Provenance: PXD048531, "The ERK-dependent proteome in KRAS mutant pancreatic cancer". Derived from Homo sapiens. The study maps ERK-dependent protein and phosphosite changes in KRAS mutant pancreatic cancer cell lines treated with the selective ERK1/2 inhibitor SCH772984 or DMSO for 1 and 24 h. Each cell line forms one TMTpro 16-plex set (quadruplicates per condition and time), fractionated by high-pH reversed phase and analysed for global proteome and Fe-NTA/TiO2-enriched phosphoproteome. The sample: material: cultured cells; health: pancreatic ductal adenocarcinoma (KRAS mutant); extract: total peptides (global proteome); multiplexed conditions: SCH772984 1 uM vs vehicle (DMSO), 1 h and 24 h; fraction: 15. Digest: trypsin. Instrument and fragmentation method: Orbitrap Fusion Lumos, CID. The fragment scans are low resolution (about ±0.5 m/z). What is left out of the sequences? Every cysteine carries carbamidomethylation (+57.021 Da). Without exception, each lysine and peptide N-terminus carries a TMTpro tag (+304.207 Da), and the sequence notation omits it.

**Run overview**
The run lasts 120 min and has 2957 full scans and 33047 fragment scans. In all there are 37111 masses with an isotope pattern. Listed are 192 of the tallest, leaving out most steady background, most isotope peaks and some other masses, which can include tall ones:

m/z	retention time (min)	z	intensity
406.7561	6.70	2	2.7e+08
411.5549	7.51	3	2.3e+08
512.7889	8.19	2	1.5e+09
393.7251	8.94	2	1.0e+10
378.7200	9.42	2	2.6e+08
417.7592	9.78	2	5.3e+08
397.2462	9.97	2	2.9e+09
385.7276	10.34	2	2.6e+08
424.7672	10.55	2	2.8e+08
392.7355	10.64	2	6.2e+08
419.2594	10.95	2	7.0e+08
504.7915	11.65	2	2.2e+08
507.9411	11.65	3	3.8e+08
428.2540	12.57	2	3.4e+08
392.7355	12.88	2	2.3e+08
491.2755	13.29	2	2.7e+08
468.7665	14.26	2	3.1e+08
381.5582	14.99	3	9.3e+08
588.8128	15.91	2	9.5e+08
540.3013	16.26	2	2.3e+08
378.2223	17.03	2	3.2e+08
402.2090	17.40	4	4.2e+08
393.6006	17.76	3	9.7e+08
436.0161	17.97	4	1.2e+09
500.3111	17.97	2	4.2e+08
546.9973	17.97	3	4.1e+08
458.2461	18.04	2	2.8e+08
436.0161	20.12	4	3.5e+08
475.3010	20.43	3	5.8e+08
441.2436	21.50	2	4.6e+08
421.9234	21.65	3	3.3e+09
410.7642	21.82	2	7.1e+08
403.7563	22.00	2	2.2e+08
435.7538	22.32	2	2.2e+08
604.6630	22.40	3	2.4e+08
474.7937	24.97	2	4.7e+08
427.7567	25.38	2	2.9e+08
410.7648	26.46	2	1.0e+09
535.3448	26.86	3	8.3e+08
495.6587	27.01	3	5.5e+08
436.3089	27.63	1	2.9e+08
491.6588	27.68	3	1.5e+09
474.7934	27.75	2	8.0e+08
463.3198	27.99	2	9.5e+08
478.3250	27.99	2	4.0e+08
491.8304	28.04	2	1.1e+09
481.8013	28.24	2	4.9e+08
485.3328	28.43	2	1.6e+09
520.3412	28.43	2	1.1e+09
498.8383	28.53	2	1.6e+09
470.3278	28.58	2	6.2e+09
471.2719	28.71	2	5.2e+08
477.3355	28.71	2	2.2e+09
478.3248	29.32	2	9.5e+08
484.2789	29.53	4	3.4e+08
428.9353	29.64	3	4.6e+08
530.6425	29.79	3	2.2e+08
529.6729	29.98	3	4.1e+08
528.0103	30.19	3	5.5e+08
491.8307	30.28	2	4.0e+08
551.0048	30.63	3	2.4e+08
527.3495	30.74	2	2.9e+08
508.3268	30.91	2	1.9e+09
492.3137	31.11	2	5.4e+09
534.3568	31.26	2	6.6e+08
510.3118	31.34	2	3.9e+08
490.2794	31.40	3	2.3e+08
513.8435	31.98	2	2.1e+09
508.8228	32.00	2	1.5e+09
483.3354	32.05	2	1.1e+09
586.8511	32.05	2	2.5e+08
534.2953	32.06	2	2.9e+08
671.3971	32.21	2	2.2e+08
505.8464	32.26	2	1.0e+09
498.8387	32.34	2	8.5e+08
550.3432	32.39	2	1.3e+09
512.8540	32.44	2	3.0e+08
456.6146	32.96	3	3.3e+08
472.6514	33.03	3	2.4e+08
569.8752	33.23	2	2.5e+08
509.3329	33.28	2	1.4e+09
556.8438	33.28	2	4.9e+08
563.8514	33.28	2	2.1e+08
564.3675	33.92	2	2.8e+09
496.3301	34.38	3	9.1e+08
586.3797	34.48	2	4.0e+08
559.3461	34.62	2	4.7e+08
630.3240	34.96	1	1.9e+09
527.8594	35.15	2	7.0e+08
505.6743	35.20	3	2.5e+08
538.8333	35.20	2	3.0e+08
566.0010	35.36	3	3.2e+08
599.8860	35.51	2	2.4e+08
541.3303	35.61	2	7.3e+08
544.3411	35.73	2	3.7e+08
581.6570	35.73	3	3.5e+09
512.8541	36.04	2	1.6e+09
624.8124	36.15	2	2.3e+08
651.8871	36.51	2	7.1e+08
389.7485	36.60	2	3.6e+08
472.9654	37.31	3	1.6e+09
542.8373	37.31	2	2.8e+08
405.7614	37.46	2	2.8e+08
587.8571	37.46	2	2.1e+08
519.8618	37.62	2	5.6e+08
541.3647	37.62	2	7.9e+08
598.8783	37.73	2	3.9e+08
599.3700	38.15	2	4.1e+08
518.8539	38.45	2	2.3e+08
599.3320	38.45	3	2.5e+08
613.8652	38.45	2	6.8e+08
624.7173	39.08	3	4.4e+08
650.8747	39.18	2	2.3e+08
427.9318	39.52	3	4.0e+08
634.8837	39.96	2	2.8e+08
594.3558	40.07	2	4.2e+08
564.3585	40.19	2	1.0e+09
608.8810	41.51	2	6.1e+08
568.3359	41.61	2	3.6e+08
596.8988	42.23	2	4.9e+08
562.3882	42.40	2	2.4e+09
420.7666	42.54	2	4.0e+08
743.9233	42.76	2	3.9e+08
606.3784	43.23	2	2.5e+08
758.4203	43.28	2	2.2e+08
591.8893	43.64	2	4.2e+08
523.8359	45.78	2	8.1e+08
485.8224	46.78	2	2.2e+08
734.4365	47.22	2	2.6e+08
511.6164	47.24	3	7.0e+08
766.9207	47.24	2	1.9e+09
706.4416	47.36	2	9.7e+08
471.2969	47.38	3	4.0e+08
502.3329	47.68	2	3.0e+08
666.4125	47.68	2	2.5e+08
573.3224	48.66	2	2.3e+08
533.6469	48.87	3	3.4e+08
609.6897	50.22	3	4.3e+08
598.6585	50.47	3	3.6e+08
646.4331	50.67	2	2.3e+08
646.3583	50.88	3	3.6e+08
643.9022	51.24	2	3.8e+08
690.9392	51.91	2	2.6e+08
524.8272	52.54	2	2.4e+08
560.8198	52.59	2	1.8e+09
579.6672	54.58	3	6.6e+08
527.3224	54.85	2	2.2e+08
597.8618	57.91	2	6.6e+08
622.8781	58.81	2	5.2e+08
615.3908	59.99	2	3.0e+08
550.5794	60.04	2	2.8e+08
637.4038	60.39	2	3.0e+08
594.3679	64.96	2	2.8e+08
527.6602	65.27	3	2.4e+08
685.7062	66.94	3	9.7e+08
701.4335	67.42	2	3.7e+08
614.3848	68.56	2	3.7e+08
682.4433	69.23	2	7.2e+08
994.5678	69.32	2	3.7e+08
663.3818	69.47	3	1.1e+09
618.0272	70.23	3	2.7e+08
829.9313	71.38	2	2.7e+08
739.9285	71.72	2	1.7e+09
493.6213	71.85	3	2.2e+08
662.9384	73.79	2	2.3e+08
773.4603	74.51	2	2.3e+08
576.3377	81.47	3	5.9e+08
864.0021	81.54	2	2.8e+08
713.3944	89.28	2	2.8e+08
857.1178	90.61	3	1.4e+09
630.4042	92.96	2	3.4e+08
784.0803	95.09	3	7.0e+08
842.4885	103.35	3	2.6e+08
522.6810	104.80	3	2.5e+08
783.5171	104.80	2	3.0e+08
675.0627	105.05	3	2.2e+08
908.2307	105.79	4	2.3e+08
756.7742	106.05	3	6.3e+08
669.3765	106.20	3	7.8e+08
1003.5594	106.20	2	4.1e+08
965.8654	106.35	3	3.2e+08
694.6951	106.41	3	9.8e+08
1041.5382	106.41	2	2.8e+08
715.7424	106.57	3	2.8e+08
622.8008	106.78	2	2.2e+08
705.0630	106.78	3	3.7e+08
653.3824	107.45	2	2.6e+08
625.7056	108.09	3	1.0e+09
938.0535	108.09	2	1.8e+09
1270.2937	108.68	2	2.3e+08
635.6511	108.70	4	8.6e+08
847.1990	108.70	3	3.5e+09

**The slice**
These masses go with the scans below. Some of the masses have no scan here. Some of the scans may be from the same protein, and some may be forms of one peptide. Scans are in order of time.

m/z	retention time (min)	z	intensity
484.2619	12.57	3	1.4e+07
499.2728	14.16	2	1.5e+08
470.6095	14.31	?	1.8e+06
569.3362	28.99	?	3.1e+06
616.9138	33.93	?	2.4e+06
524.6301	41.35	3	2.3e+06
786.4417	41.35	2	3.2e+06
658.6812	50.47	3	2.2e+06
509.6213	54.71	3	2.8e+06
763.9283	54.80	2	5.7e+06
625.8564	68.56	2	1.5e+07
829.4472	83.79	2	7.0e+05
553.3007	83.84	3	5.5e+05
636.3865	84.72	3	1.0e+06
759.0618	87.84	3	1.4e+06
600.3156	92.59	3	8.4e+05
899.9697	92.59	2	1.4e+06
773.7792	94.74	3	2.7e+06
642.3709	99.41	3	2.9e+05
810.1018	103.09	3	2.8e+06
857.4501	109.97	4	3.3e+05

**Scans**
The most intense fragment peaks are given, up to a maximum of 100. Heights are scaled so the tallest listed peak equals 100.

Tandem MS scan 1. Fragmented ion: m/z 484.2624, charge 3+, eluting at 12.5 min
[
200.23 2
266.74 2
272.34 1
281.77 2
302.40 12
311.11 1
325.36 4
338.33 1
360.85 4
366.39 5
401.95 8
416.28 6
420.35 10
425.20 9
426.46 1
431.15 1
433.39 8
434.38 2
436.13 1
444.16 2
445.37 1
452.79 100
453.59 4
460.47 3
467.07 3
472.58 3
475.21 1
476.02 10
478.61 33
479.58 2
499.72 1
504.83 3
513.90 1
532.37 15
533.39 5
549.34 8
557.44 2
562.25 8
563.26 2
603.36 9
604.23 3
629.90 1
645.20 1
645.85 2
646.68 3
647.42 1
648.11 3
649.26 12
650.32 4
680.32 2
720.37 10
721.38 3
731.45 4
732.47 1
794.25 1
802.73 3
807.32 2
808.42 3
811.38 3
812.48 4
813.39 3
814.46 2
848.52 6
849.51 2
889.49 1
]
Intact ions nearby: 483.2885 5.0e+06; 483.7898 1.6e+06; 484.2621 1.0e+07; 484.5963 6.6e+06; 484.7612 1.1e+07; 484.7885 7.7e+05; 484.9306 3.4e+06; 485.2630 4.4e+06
Likeliest peptide: QVAQASHSYR (99%)
Interpreted peaks: 302.40: b3++ | 325.36: y5++ | 360.85: y6++ | 401.95: b5++ | 425.20: y3 | 433.39: b1 | 434.38: b1 iso1 | 460.47: y8++ | 478.61: p-H2O+++ | 532.37: b2 | 533.39: b2 iso1 | 557.44: b8++ | 562.25: y4 | 563.26: y4 iso1 | 603.36: b3 | 604.23: b3 iso1 | 649.26: y5 | 650.32: y5 iso1 | 720.37: y6 | 721.38: y6 iso1 | 731.45: b4 | 732.47: b4 iso1 | 848.52: y7 | 849.51: y7 iso1 | 889.49: b6

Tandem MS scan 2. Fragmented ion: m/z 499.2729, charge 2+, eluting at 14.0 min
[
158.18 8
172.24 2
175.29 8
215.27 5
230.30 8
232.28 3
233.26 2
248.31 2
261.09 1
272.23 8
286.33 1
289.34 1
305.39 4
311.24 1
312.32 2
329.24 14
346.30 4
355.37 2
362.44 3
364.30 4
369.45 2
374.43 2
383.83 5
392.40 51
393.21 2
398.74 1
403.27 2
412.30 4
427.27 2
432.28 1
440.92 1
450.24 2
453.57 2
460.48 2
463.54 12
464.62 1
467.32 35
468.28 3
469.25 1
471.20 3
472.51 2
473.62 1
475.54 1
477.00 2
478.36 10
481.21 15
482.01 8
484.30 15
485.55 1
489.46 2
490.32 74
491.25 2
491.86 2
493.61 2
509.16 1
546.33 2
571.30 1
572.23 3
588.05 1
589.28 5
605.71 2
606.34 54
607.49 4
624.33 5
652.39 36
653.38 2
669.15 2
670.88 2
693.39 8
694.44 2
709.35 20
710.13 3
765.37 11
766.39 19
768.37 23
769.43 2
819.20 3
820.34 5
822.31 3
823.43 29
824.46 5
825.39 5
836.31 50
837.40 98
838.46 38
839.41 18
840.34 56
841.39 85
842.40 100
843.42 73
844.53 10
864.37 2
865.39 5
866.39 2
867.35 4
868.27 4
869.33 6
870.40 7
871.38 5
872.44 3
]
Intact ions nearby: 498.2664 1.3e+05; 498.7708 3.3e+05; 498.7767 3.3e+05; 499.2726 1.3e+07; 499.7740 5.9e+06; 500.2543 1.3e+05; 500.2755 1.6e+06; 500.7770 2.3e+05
Likeliest peptide: SPYGGGR (99%)
Interpreted peaks: 158.18: y1-NH3 | 232.28: y2 | 272.23: y3-NH3 | 329.24: y4-NH3 | 364.30: a1 | 392.40: b1 | 393.21: b1 iso1 | 471.20: b2-H2O | 490.32: p-H2O++ | 589.28: y6-NH3 | 606.34: y6 | 607.49: y6 iso1 | 624.33: a3 | 652.39: b3 | 653.38: b3 iso1 | 709.35: b4 | 766.39: b5 | 823.43: b6 | 824.46: b6 iso1

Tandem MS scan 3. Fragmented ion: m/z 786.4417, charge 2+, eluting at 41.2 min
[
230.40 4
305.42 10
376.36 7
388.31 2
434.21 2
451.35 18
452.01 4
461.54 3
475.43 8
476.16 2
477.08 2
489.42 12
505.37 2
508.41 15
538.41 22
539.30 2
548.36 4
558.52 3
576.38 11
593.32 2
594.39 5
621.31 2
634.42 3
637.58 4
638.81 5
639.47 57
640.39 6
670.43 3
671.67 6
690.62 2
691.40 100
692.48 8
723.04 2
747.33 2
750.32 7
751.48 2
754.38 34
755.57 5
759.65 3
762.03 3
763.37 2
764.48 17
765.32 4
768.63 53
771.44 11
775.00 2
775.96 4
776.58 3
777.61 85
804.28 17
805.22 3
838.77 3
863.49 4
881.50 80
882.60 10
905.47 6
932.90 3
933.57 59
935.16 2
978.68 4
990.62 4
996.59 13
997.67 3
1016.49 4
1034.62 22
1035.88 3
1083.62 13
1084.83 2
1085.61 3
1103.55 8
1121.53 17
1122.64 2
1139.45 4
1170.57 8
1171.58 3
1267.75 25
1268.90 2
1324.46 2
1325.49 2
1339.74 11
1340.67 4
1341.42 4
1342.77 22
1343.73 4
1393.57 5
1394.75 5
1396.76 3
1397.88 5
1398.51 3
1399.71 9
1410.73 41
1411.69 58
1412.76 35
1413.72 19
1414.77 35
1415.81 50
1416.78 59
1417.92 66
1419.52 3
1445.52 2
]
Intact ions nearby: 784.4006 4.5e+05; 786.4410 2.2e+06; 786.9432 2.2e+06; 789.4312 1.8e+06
Likeliest peptide: PSSDLETSK (99%)
Interpreted peaks: 451.35: y1 | 489.42: b2 | 538.41: y2 | 539.30: y2 iso1 | 548.36: a3 | 576.38: b3 | 639.47: y3 | 640.39: y3 iso1 | 691.40: b4 | 692.48: b4 iso1 | 768.63: y4 | 777.61: p-H2O++ | 863.49: y5-H2O | 881.50: y5 | 882.60: y5 iso1 | 933.57: b6 | 978.68: y6-H2O | 996.59: y6 | 997.67: y6 iso1 | 1016.49: b7-H2O | 1034.62: b7 | 1083.62: y7 | 1103.55: b8-H2O | 1121.53: b8 | 1122.64: b8 iso1 | 1170.57: y8 | 1171.58: y8 iso1

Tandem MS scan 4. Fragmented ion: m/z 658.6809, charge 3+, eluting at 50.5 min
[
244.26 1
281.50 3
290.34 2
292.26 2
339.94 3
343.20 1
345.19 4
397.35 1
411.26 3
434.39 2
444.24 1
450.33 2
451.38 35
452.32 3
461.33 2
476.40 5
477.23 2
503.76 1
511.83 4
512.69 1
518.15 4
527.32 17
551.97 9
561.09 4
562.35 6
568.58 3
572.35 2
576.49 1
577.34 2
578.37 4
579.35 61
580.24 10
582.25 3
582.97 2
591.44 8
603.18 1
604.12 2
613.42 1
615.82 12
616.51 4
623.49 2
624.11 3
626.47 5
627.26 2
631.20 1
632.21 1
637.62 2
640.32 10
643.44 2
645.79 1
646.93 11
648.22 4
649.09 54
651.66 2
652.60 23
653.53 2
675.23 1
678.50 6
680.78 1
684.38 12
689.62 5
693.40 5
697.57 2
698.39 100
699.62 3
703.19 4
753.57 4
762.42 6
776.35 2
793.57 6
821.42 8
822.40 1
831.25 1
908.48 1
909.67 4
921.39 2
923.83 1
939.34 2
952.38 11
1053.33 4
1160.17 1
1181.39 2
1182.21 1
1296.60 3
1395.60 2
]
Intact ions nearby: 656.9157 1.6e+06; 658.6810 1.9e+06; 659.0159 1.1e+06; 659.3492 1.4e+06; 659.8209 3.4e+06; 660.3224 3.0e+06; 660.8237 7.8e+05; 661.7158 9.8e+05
Likeliest peptide: ECVQMTQDVQK (99%)
Interpreted peaks: 290.34: y2++ | 339.94: y3++ | 451.38: y1 | 461.33: y5++ | 511.83: y6++ | 527.32: b6++ | 562.35: y2-NH3 | 579.35: y2 | 580.24: y2 iso1 | 591.44: b7++ | 649.09: b8++ | 652.60: p-H2O+++ | 678.50: y3 | 693.40: b3 | 698.39: b9++ | 753.57: b10-H2O++ | 793.57: y4 | 821.42: b4 | 822.40: b4 iso1 | 952.38: b5 | 1296.60: b8

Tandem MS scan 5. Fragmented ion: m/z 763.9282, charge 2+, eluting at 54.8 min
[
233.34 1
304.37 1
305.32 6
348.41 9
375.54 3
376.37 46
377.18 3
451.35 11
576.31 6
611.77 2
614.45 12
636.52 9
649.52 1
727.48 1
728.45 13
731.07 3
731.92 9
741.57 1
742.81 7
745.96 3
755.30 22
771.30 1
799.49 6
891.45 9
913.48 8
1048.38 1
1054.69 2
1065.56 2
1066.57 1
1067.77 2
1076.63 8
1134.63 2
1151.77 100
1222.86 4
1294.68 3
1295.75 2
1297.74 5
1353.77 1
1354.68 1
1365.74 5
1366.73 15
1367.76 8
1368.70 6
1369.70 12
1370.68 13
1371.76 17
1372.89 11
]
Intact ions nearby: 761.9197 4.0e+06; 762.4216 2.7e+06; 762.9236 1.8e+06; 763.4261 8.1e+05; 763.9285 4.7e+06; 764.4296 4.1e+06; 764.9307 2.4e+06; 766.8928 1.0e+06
Likeliest peptide: APYYNYK (99%)
Interpreted peaks: 348.41: a1 | 376.37: b1 | 377.18: b1 iso1 | 451.35: y1 | 576.31: y6++ | 614.45: y2 | 636.52: b3 | 728.45: y3 | 755.30: p-H2O++ | 799.49: b4 | 891.45: y4 | 913.48: b5 | 1054.69: y5 | 1076.63: b6 | 1134.63: y6-NH3 | 1151.77: y6

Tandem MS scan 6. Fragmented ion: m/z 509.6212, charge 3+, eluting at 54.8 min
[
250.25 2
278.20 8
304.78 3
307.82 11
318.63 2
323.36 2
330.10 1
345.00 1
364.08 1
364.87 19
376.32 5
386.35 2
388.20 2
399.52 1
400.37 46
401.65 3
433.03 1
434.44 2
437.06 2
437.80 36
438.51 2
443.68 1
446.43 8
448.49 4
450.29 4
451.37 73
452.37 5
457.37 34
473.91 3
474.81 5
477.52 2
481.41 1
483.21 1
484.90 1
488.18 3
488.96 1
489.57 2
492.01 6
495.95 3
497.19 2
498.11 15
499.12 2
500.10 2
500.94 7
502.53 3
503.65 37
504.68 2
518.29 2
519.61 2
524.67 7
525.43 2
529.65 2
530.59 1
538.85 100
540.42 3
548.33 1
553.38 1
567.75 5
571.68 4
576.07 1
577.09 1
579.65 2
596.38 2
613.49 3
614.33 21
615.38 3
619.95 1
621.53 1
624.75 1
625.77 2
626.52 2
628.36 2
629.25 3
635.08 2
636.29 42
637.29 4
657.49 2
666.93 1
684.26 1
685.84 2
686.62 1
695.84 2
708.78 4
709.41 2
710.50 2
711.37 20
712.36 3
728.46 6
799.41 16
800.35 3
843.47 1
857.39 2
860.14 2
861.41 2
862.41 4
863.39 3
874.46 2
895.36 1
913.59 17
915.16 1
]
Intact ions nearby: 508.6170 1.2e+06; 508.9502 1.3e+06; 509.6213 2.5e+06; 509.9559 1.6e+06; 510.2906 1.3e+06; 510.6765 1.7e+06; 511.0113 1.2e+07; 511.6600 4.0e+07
The same neutral mass as scan 5, in a different charge state and at about the same time. Shared peaks include that scan's b1, b3, b4, b5, y1, y2 and y3.
Likeliest peptide: APYYNYK (99%)
Interpreted peaks: 307.82: y2++ | 364.87: y3++ | 376.32: b1 | 400.37: b4++ | 446.43: y4++ | 451.37: y1 | 452.37: y1 iso1 | 457.37: b5++ | 503.65: p-H2O+++ | 538.85: b6++ | 614.33: y2 | 615.38: y2 iso1 | 636.29: b3 | 637.29: b3 iso1 | 711.37: y3-NH3 | 712.36: y3-NH3 iso1 | 728.46: y3 | 799.41: b4 | 800.35: b4 iso1 | 913.59: b5

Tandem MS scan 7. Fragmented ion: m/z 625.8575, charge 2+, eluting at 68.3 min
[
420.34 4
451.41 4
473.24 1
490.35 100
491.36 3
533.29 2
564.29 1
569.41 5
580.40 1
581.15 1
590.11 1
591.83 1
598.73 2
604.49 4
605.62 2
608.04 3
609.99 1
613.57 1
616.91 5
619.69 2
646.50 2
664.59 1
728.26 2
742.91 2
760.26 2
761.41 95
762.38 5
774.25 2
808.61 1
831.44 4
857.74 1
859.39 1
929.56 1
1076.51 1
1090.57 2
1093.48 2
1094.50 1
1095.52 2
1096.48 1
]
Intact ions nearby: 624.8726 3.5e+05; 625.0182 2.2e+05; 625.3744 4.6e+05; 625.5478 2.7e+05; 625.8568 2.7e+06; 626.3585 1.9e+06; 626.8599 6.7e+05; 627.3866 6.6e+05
Likeliest peptide: DIIDPAFR (98%)
Interpreted peaks: 420.34: b1 | 490.35: y4 | 491.36: y4 iso1 | 616.91: p-H2O++ | 761.41: b4 | 762.38: b4 iso1 | 831.44: y7

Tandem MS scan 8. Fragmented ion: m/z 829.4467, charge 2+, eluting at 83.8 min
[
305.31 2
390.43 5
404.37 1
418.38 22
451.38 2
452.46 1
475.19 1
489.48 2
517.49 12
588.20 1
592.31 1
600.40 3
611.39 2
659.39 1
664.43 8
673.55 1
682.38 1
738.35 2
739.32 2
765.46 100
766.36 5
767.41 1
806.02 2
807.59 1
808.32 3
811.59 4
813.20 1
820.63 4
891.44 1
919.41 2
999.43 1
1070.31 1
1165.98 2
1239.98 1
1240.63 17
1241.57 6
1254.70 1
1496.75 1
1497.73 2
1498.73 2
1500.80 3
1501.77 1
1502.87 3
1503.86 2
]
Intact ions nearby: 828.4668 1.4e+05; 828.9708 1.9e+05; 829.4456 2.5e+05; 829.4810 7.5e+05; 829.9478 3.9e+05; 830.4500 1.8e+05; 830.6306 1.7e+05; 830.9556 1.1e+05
Likeliest peptide: LPSAAFFSETQR (90%)
Interpreted peaks: 390.43: a1 | 418.38: b1 | 820.63: p-H2O++ | 1240.63: y11 | 1241.57: y11 iso1

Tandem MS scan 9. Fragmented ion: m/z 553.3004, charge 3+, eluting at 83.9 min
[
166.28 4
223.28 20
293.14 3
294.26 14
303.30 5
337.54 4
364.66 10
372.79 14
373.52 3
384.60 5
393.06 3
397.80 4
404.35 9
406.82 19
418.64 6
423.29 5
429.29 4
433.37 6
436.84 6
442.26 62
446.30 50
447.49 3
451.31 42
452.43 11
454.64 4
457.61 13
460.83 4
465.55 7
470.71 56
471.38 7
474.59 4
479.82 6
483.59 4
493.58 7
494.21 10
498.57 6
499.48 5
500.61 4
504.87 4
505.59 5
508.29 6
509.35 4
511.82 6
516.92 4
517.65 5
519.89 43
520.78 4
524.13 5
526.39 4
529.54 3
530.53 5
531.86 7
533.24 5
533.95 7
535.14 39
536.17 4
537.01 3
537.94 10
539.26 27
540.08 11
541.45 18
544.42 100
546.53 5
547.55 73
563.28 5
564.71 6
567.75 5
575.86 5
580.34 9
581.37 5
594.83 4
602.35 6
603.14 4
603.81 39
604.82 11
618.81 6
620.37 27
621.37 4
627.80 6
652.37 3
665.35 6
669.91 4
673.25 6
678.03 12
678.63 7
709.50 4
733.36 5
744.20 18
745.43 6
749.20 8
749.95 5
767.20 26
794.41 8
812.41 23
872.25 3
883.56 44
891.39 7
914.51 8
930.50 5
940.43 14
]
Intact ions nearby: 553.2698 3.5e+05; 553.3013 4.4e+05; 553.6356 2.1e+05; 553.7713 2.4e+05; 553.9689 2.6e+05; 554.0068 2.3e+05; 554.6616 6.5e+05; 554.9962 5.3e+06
Likeliest peptide: LPSAAFFSETQR (99%)
Interpreted peaks: 372.79: b5++ | 404.35: y3 | 446.30: b6++ | 457.61: y7++ | 519.89: b7++ | 533.24: y4 | 547.55: p-H2O+++ | 602.35: b3 | 620.37: y5 | 621.37: y5 iso1 | 673.25: b4 | 744.20: b5 | 767.20: y6 | 891.39: b6

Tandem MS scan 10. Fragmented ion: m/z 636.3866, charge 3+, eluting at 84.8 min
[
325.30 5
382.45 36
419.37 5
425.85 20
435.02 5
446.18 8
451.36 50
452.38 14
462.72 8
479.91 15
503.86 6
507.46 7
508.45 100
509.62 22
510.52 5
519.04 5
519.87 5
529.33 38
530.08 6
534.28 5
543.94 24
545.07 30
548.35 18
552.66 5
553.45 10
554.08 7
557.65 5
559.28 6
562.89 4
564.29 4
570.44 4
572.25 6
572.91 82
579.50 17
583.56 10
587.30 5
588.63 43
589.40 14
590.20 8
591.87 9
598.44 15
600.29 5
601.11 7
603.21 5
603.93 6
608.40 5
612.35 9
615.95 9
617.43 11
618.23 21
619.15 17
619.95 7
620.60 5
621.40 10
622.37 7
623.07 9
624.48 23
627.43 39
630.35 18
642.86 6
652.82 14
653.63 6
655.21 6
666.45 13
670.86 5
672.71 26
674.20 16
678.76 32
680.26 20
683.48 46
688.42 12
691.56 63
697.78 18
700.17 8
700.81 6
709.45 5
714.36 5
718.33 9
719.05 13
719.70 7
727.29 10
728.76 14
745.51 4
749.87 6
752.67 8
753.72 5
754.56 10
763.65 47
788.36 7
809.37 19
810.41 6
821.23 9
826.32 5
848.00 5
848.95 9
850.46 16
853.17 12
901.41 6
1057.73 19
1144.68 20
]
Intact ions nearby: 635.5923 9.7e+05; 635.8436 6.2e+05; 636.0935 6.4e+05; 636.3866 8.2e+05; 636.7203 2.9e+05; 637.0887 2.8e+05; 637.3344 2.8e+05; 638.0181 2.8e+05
Likeliest peptide: EAGLILGVSPSAGK (99%)
Interpreted peaks: 382.45: y5++ | 425.85: y6++ | 451.36: y1 | 452.38: y1 iso1 | 479.91: b7++ | 503.86: y8++ | 508.45: y2 | 509.62: y2 iso1 | 529.33: b8++ | 572.91: b9++ | 579.50: y3 | 621.40: b10++ | 666.45: y4 | 691.56: b12-H2O++ | 745.51: y5-H2O | 763.65: y5 | 850.46: y6 | 1057.73: b8 | 1144.68: b9

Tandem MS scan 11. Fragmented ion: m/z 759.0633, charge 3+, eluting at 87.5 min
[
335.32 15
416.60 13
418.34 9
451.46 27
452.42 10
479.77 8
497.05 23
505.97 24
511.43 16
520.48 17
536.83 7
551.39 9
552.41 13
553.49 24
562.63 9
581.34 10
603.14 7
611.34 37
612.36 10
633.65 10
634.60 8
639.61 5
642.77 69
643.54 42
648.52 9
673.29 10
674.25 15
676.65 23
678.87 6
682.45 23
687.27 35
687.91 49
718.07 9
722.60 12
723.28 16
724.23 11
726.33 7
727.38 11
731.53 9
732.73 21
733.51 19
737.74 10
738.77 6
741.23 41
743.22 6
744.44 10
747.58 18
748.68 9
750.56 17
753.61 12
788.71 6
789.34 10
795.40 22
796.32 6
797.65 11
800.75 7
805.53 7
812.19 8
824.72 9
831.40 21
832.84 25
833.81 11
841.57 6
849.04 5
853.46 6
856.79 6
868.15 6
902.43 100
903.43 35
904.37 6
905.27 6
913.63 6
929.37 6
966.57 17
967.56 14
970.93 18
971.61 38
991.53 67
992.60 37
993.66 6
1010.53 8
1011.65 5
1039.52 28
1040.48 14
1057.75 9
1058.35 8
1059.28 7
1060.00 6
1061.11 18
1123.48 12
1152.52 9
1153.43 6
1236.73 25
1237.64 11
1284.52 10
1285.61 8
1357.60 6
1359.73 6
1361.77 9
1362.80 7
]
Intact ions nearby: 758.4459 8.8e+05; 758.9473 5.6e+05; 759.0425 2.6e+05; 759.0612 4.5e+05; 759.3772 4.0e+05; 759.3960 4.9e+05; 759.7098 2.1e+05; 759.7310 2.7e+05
Likeliest peptide: FEVN(deam)NTILHPEIVECR (95%)
Interpreted peaks: 520.48: y8++ | 581.34: b2 | 633.65: y10++ | 687.27: b9++ | 741.23: y12++ | 795.40: b4 | 796.32: b4 iso1 | 805.53: y6 | 902.43: y7 | 903.43: y7 iso1 | 1010.53: b6 | 1011.65: b6 iso1 | 1039.52: y8 | 1040.48: y8 iso1 | 1152.52: y9 | 1153.43: y9 iso1 | 1236.73: b8 | 1237.64: b8 iso1

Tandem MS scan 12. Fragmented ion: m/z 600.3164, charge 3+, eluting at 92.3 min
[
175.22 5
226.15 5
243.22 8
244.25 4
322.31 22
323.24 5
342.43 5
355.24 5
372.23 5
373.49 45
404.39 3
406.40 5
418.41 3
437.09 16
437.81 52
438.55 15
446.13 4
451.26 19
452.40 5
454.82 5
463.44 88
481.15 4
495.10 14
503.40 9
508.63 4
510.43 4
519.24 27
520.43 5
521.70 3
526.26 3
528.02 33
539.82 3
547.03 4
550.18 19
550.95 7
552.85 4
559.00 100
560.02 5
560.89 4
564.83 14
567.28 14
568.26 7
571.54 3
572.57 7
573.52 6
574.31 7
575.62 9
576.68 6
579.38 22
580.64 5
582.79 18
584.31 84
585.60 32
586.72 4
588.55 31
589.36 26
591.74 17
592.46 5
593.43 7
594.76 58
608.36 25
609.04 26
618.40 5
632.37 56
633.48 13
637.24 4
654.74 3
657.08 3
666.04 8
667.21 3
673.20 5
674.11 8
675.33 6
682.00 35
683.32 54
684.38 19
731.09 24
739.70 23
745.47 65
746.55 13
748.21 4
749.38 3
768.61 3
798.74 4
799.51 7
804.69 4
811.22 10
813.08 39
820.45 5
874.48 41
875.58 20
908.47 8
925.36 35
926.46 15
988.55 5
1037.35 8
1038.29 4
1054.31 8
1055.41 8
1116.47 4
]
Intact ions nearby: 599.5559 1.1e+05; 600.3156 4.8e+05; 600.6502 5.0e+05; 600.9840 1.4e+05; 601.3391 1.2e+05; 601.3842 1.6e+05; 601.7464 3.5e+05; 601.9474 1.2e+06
Likeliest peptide: VDIIENQVM(ox)DFR (99%)
Interpreted peaks: 175.22: y1 | 322.31: y2 | 404.39: b1 | 437.09: y3 | 463.44: y7++ | 495.10: b6++ | 528.02: y8++ | 559.00: b7++ | 567.28: y4-NH3 | 584.31: y4 or y9++ | 608.36: b8++ | 632.37: b3 | 633.48: b3 iso1 | 682.00: b9++ | 683.32: y5 | 684.38: y5 iso1 | 739.70: b10++ | 745.47: b4 | 746.55: b4 iso1 | 811.22: y6 | 813.08: b11++ | 874.48: b5 | 875.58: b5 iso1 | 925.36: y7 | 926.46: y7 iso1 | 988.55: b6 | 1054.31: y8

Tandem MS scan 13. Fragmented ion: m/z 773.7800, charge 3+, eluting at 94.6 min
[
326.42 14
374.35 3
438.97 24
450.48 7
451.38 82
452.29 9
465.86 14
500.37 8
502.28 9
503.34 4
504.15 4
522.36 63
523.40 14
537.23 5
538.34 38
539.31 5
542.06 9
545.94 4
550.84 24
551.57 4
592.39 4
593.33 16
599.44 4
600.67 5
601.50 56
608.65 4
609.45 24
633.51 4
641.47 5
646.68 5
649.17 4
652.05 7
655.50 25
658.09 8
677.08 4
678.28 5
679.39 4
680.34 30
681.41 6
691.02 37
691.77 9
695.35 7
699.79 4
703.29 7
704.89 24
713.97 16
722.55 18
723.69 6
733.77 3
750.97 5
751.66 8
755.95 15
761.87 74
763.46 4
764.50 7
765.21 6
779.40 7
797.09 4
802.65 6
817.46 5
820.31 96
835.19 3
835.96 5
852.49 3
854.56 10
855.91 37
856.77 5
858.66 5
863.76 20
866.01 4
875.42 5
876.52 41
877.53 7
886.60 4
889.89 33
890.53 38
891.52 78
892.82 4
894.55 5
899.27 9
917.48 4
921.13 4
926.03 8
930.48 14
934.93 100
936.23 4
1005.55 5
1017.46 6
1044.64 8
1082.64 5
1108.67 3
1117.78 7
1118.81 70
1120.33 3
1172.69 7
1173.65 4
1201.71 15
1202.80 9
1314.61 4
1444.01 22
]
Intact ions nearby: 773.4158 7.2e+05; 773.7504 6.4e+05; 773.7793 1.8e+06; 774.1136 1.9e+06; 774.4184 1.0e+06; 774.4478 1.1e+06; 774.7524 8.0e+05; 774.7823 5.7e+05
Likeliest peptide: MGPLNISTPVEPVAASK (99%)
Interpreted peaks: 438.97: y6++ | 451.38: y1 | 452.29: y1 iso1 | 465.86: b6++ | 538.34: y2 | 539.31: y2 iso1 | 550.84: b8-H2O++ | 601.50: y9++ | 609.45: y3 | 652.05: y10++ | 658.09: b10++ | 680.34: y4 | 681.41: y4 iso1 | 722.55: b11++ | 761.87: b12-H2O++ | 817.46: b5 | 820.31: b13++ | 855.91: b14++ | 858.66: y6-H2O | 876.52: y6 | 877.53: y6 iso1 | 891.52: b15++ | 930.48: b6 | 934.93: b16++ | 1005.55: y7 | 1118.81: b8 | 1201.71: y9 | 1202.80: y9 iso1 | 1444.01: b11

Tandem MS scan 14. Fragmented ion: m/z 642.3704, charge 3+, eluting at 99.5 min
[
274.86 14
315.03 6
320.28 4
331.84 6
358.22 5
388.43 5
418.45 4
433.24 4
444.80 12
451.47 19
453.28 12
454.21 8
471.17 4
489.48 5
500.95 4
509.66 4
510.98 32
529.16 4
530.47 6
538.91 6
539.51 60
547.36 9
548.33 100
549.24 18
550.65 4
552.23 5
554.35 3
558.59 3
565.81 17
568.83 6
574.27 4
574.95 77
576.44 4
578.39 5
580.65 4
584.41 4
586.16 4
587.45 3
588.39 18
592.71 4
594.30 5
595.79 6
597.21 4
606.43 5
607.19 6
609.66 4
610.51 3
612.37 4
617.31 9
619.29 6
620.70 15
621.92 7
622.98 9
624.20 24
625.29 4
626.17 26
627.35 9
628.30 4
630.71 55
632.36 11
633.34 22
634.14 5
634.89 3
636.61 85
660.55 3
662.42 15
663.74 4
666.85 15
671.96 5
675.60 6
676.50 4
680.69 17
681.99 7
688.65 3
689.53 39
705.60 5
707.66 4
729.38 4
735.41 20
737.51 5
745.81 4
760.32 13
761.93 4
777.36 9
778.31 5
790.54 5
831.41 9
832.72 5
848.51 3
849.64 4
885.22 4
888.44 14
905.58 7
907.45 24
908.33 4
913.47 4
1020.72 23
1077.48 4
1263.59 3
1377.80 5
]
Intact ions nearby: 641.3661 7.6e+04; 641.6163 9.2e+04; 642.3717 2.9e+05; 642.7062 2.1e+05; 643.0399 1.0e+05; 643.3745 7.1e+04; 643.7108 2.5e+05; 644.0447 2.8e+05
Likeliest peptide: LAVFGDLGADNPK (99%)
Interpreted peaks: 274.86: y2++ | 451.47: y1 | 453.28: y6++ | 510.98: b7++ | 539.51: b8++ | 548.33: y2 | 549.24: y2 iso1 | 565.81: b9-H2O++ | 574.95: b9++ | 588.39: b3 | 595.79: y9++ | 632.36: b10++ | 636.61: p-H2O+++ | 662.42: y3 | 680.69: b11-H2O++ | 689.53: b11++ | 735.41: b4 | 760.32: y4-NH3 | 777.36: y4 | 778.31: y4 iso1 | 831.41: y5-NH3 | 848.51: y5 | 888.44: y6-NH3 | 905.58: y6 | 907.45: b6 | 908.33: b6 iso1 | 1020.72: b7 | 1077.48: b8 | 1263.59: b10 | 1377.80: b11

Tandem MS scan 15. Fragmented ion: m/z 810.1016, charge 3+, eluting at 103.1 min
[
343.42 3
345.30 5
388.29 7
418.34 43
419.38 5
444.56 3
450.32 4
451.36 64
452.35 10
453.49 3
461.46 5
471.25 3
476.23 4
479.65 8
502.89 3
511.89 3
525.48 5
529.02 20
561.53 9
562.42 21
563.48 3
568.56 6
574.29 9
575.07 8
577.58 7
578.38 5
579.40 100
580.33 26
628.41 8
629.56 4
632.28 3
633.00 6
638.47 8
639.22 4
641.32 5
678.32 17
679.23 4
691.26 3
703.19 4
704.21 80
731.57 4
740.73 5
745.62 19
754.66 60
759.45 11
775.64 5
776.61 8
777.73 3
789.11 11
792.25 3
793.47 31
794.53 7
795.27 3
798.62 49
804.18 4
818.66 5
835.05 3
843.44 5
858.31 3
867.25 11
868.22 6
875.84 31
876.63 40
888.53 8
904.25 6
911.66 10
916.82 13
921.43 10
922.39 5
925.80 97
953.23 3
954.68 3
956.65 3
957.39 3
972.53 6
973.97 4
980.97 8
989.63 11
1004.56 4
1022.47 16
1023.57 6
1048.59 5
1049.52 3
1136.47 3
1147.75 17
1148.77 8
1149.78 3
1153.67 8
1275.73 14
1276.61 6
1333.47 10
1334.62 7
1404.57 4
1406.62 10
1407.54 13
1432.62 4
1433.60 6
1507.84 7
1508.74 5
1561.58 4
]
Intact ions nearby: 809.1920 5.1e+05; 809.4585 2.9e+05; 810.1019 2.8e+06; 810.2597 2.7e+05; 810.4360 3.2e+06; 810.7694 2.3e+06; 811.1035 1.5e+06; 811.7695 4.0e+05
Relative to scan 4, this peptide measures about 454.26 Da heavier. Recurring here: scan 4's y1, y2, y3 and y4. Moved by the same mass, divided by the ion's charge: that scan's b3 to 1147.75 (b7 here), b4 to 1275.73 (b8 here), b5 to 1406.62 (b9 here), b6++ to 754.66 (b10++ here), b8++ to 875.84 (b12++ here).
Likeliest peptide: LPLMECVQMTQDVQK (99%)
Interpreted peaks: 418.34: b1 | 419.38: b1 iso1 | 451.36: y1 | 452.35: y1 iso1 | 562.42: y2-NH3 | 563.48: y2-NH3 iso1 | 574.29: b7++ | 579.40: y2 | 580.33: y2 iso1 | 628.41: b3 | 629.56: b3 iso1 | 638.47: b8++ | 641.32: y8++ | 678.32: y3 | 679.23: y3 iso1 | 704.21: b9++ | 745.62: b10-H2O++ | 754.66: b10++ | 759.45: b4 | 793.47: y4 | 794.53: y4 iso1 | 875.84: b12++ | 888.53: b5 | 921.43: y5 | 922.39: y5 iso1 | 925.80: b13++ | 989.63: b14++ | 1004.56: y6-H2O | 1022.47: y6 | 1023.57: y6 iso1 | 1048.59: b6 | 1049.52: b6 iso1 | 1147.75: b7 | 1148.77: b7 iso1 | 1153.67: y7 | 1275.73: b8 | 1276.61: b8 iso1 | 1406.62: b9 | 1507.84: b10 | 1508.74: b10 iso1

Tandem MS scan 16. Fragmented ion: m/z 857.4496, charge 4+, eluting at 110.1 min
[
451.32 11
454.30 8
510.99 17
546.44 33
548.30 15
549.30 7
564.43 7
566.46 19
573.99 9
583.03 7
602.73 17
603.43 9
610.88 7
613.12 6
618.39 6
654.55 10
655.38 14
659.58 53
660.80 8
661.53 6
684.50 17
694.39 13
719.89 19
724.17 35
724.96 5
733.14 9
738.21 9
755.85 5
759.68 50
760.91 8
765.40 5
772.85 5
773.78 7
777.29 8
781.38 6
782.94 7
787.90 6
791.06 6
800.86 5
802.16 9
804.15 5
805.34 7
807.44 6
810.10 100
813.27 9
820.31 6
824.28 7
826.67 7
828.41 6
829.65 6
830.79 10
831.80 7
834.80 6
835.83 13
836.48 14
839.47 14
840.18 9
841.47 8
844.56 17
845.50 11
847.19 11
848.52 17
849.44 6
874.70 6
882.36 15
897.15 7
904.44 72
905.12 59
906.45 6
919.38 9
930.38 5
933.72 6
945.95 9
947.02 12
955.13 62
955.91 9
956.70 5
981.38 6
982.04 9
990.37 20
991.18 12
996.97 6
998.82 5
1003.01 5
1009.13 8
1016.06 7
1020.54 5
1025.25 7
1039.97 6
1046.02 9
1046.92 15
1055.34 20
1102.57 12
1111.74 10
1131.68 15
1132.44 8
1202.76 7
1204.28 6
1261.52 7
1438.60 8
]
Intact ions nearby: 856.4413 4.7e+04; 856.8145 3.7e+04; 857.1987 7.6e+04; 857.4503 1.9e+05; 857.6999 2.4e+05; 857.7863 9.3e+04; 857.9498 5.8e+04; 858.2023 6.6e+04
Likeliest peptide: none found

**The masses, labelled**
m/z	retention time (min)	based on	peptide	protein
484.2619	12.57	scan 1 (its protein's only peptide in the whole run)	QVAQASHSYR	SCO2 (rests on one peptide)
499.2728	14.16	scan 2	SPYGGGR	RPS9
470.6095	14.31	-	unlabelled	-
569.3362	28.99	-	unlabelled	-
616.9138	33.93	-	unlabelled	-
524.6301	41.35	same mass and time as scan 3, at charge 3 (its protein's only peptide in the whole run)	PSSDLETSK	FAM114A2 (rests on one peptide)
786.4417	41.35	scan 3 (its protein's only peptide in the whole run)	PSSDLETSK	FAM114A2 (rests on one peptide)
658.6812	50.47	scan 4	ECVQMTQDVQK	PFKP
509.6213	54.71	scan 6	APYYNYK	CTBS
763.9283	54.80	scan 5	APYYNYK	CTBS
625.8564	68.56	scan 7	DIIDPAFR	CTBS
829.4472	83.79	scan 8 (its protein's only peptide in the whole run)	LPSAAFFSETQR	EIF2AK4 (rests on one peptide)
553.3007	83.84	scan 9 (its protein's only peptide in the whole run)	LPSAAFFSETQR	EIF2AK4 (rests on one peptide)
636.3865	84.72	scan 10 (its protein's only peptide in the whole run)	EAGLILGVSPSAGK	DNAJC15 (rests on one peptide)
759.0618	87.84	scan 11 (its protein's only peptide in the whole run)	FEVN(deam)NTILHPEIVECR	PEPD (rests on one peptide)
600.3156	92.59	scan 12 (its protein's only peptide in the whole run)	VDIIENQVM(ox)DFR	GSTM3 (rests on one peptide)
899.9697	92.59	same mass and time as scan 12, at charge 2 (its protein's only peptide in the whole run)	VDIIENQVM(ox)DFR	GSTM3 (rests on one peptide)
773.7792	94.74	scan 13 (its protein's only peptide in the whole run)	MGPLNISTPVEPVAASK	USP8 (rests on one peptide)
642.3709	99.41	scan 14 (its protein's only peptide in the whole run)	LAVFGDLGADNPK	ACP7 (rests on one peptide)
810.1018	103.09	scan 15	LPLMECVQMTQDVQK	PFKP
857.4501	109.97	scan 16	unlabelled	-

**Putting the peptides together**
- Scans 4 and 15: 2 peptides of ATP-dependent 6-phosphofructokinase, platelet type (PFKP, Q01813). These scans cover residues 355-369 of its 784 residues.
- Scans 5, 6 and 7: 2 peptides of Di-N-acetylchitobiase (CTBS, Q01459). These scans cover residues 112-119 and 313-319 of its 385 residues.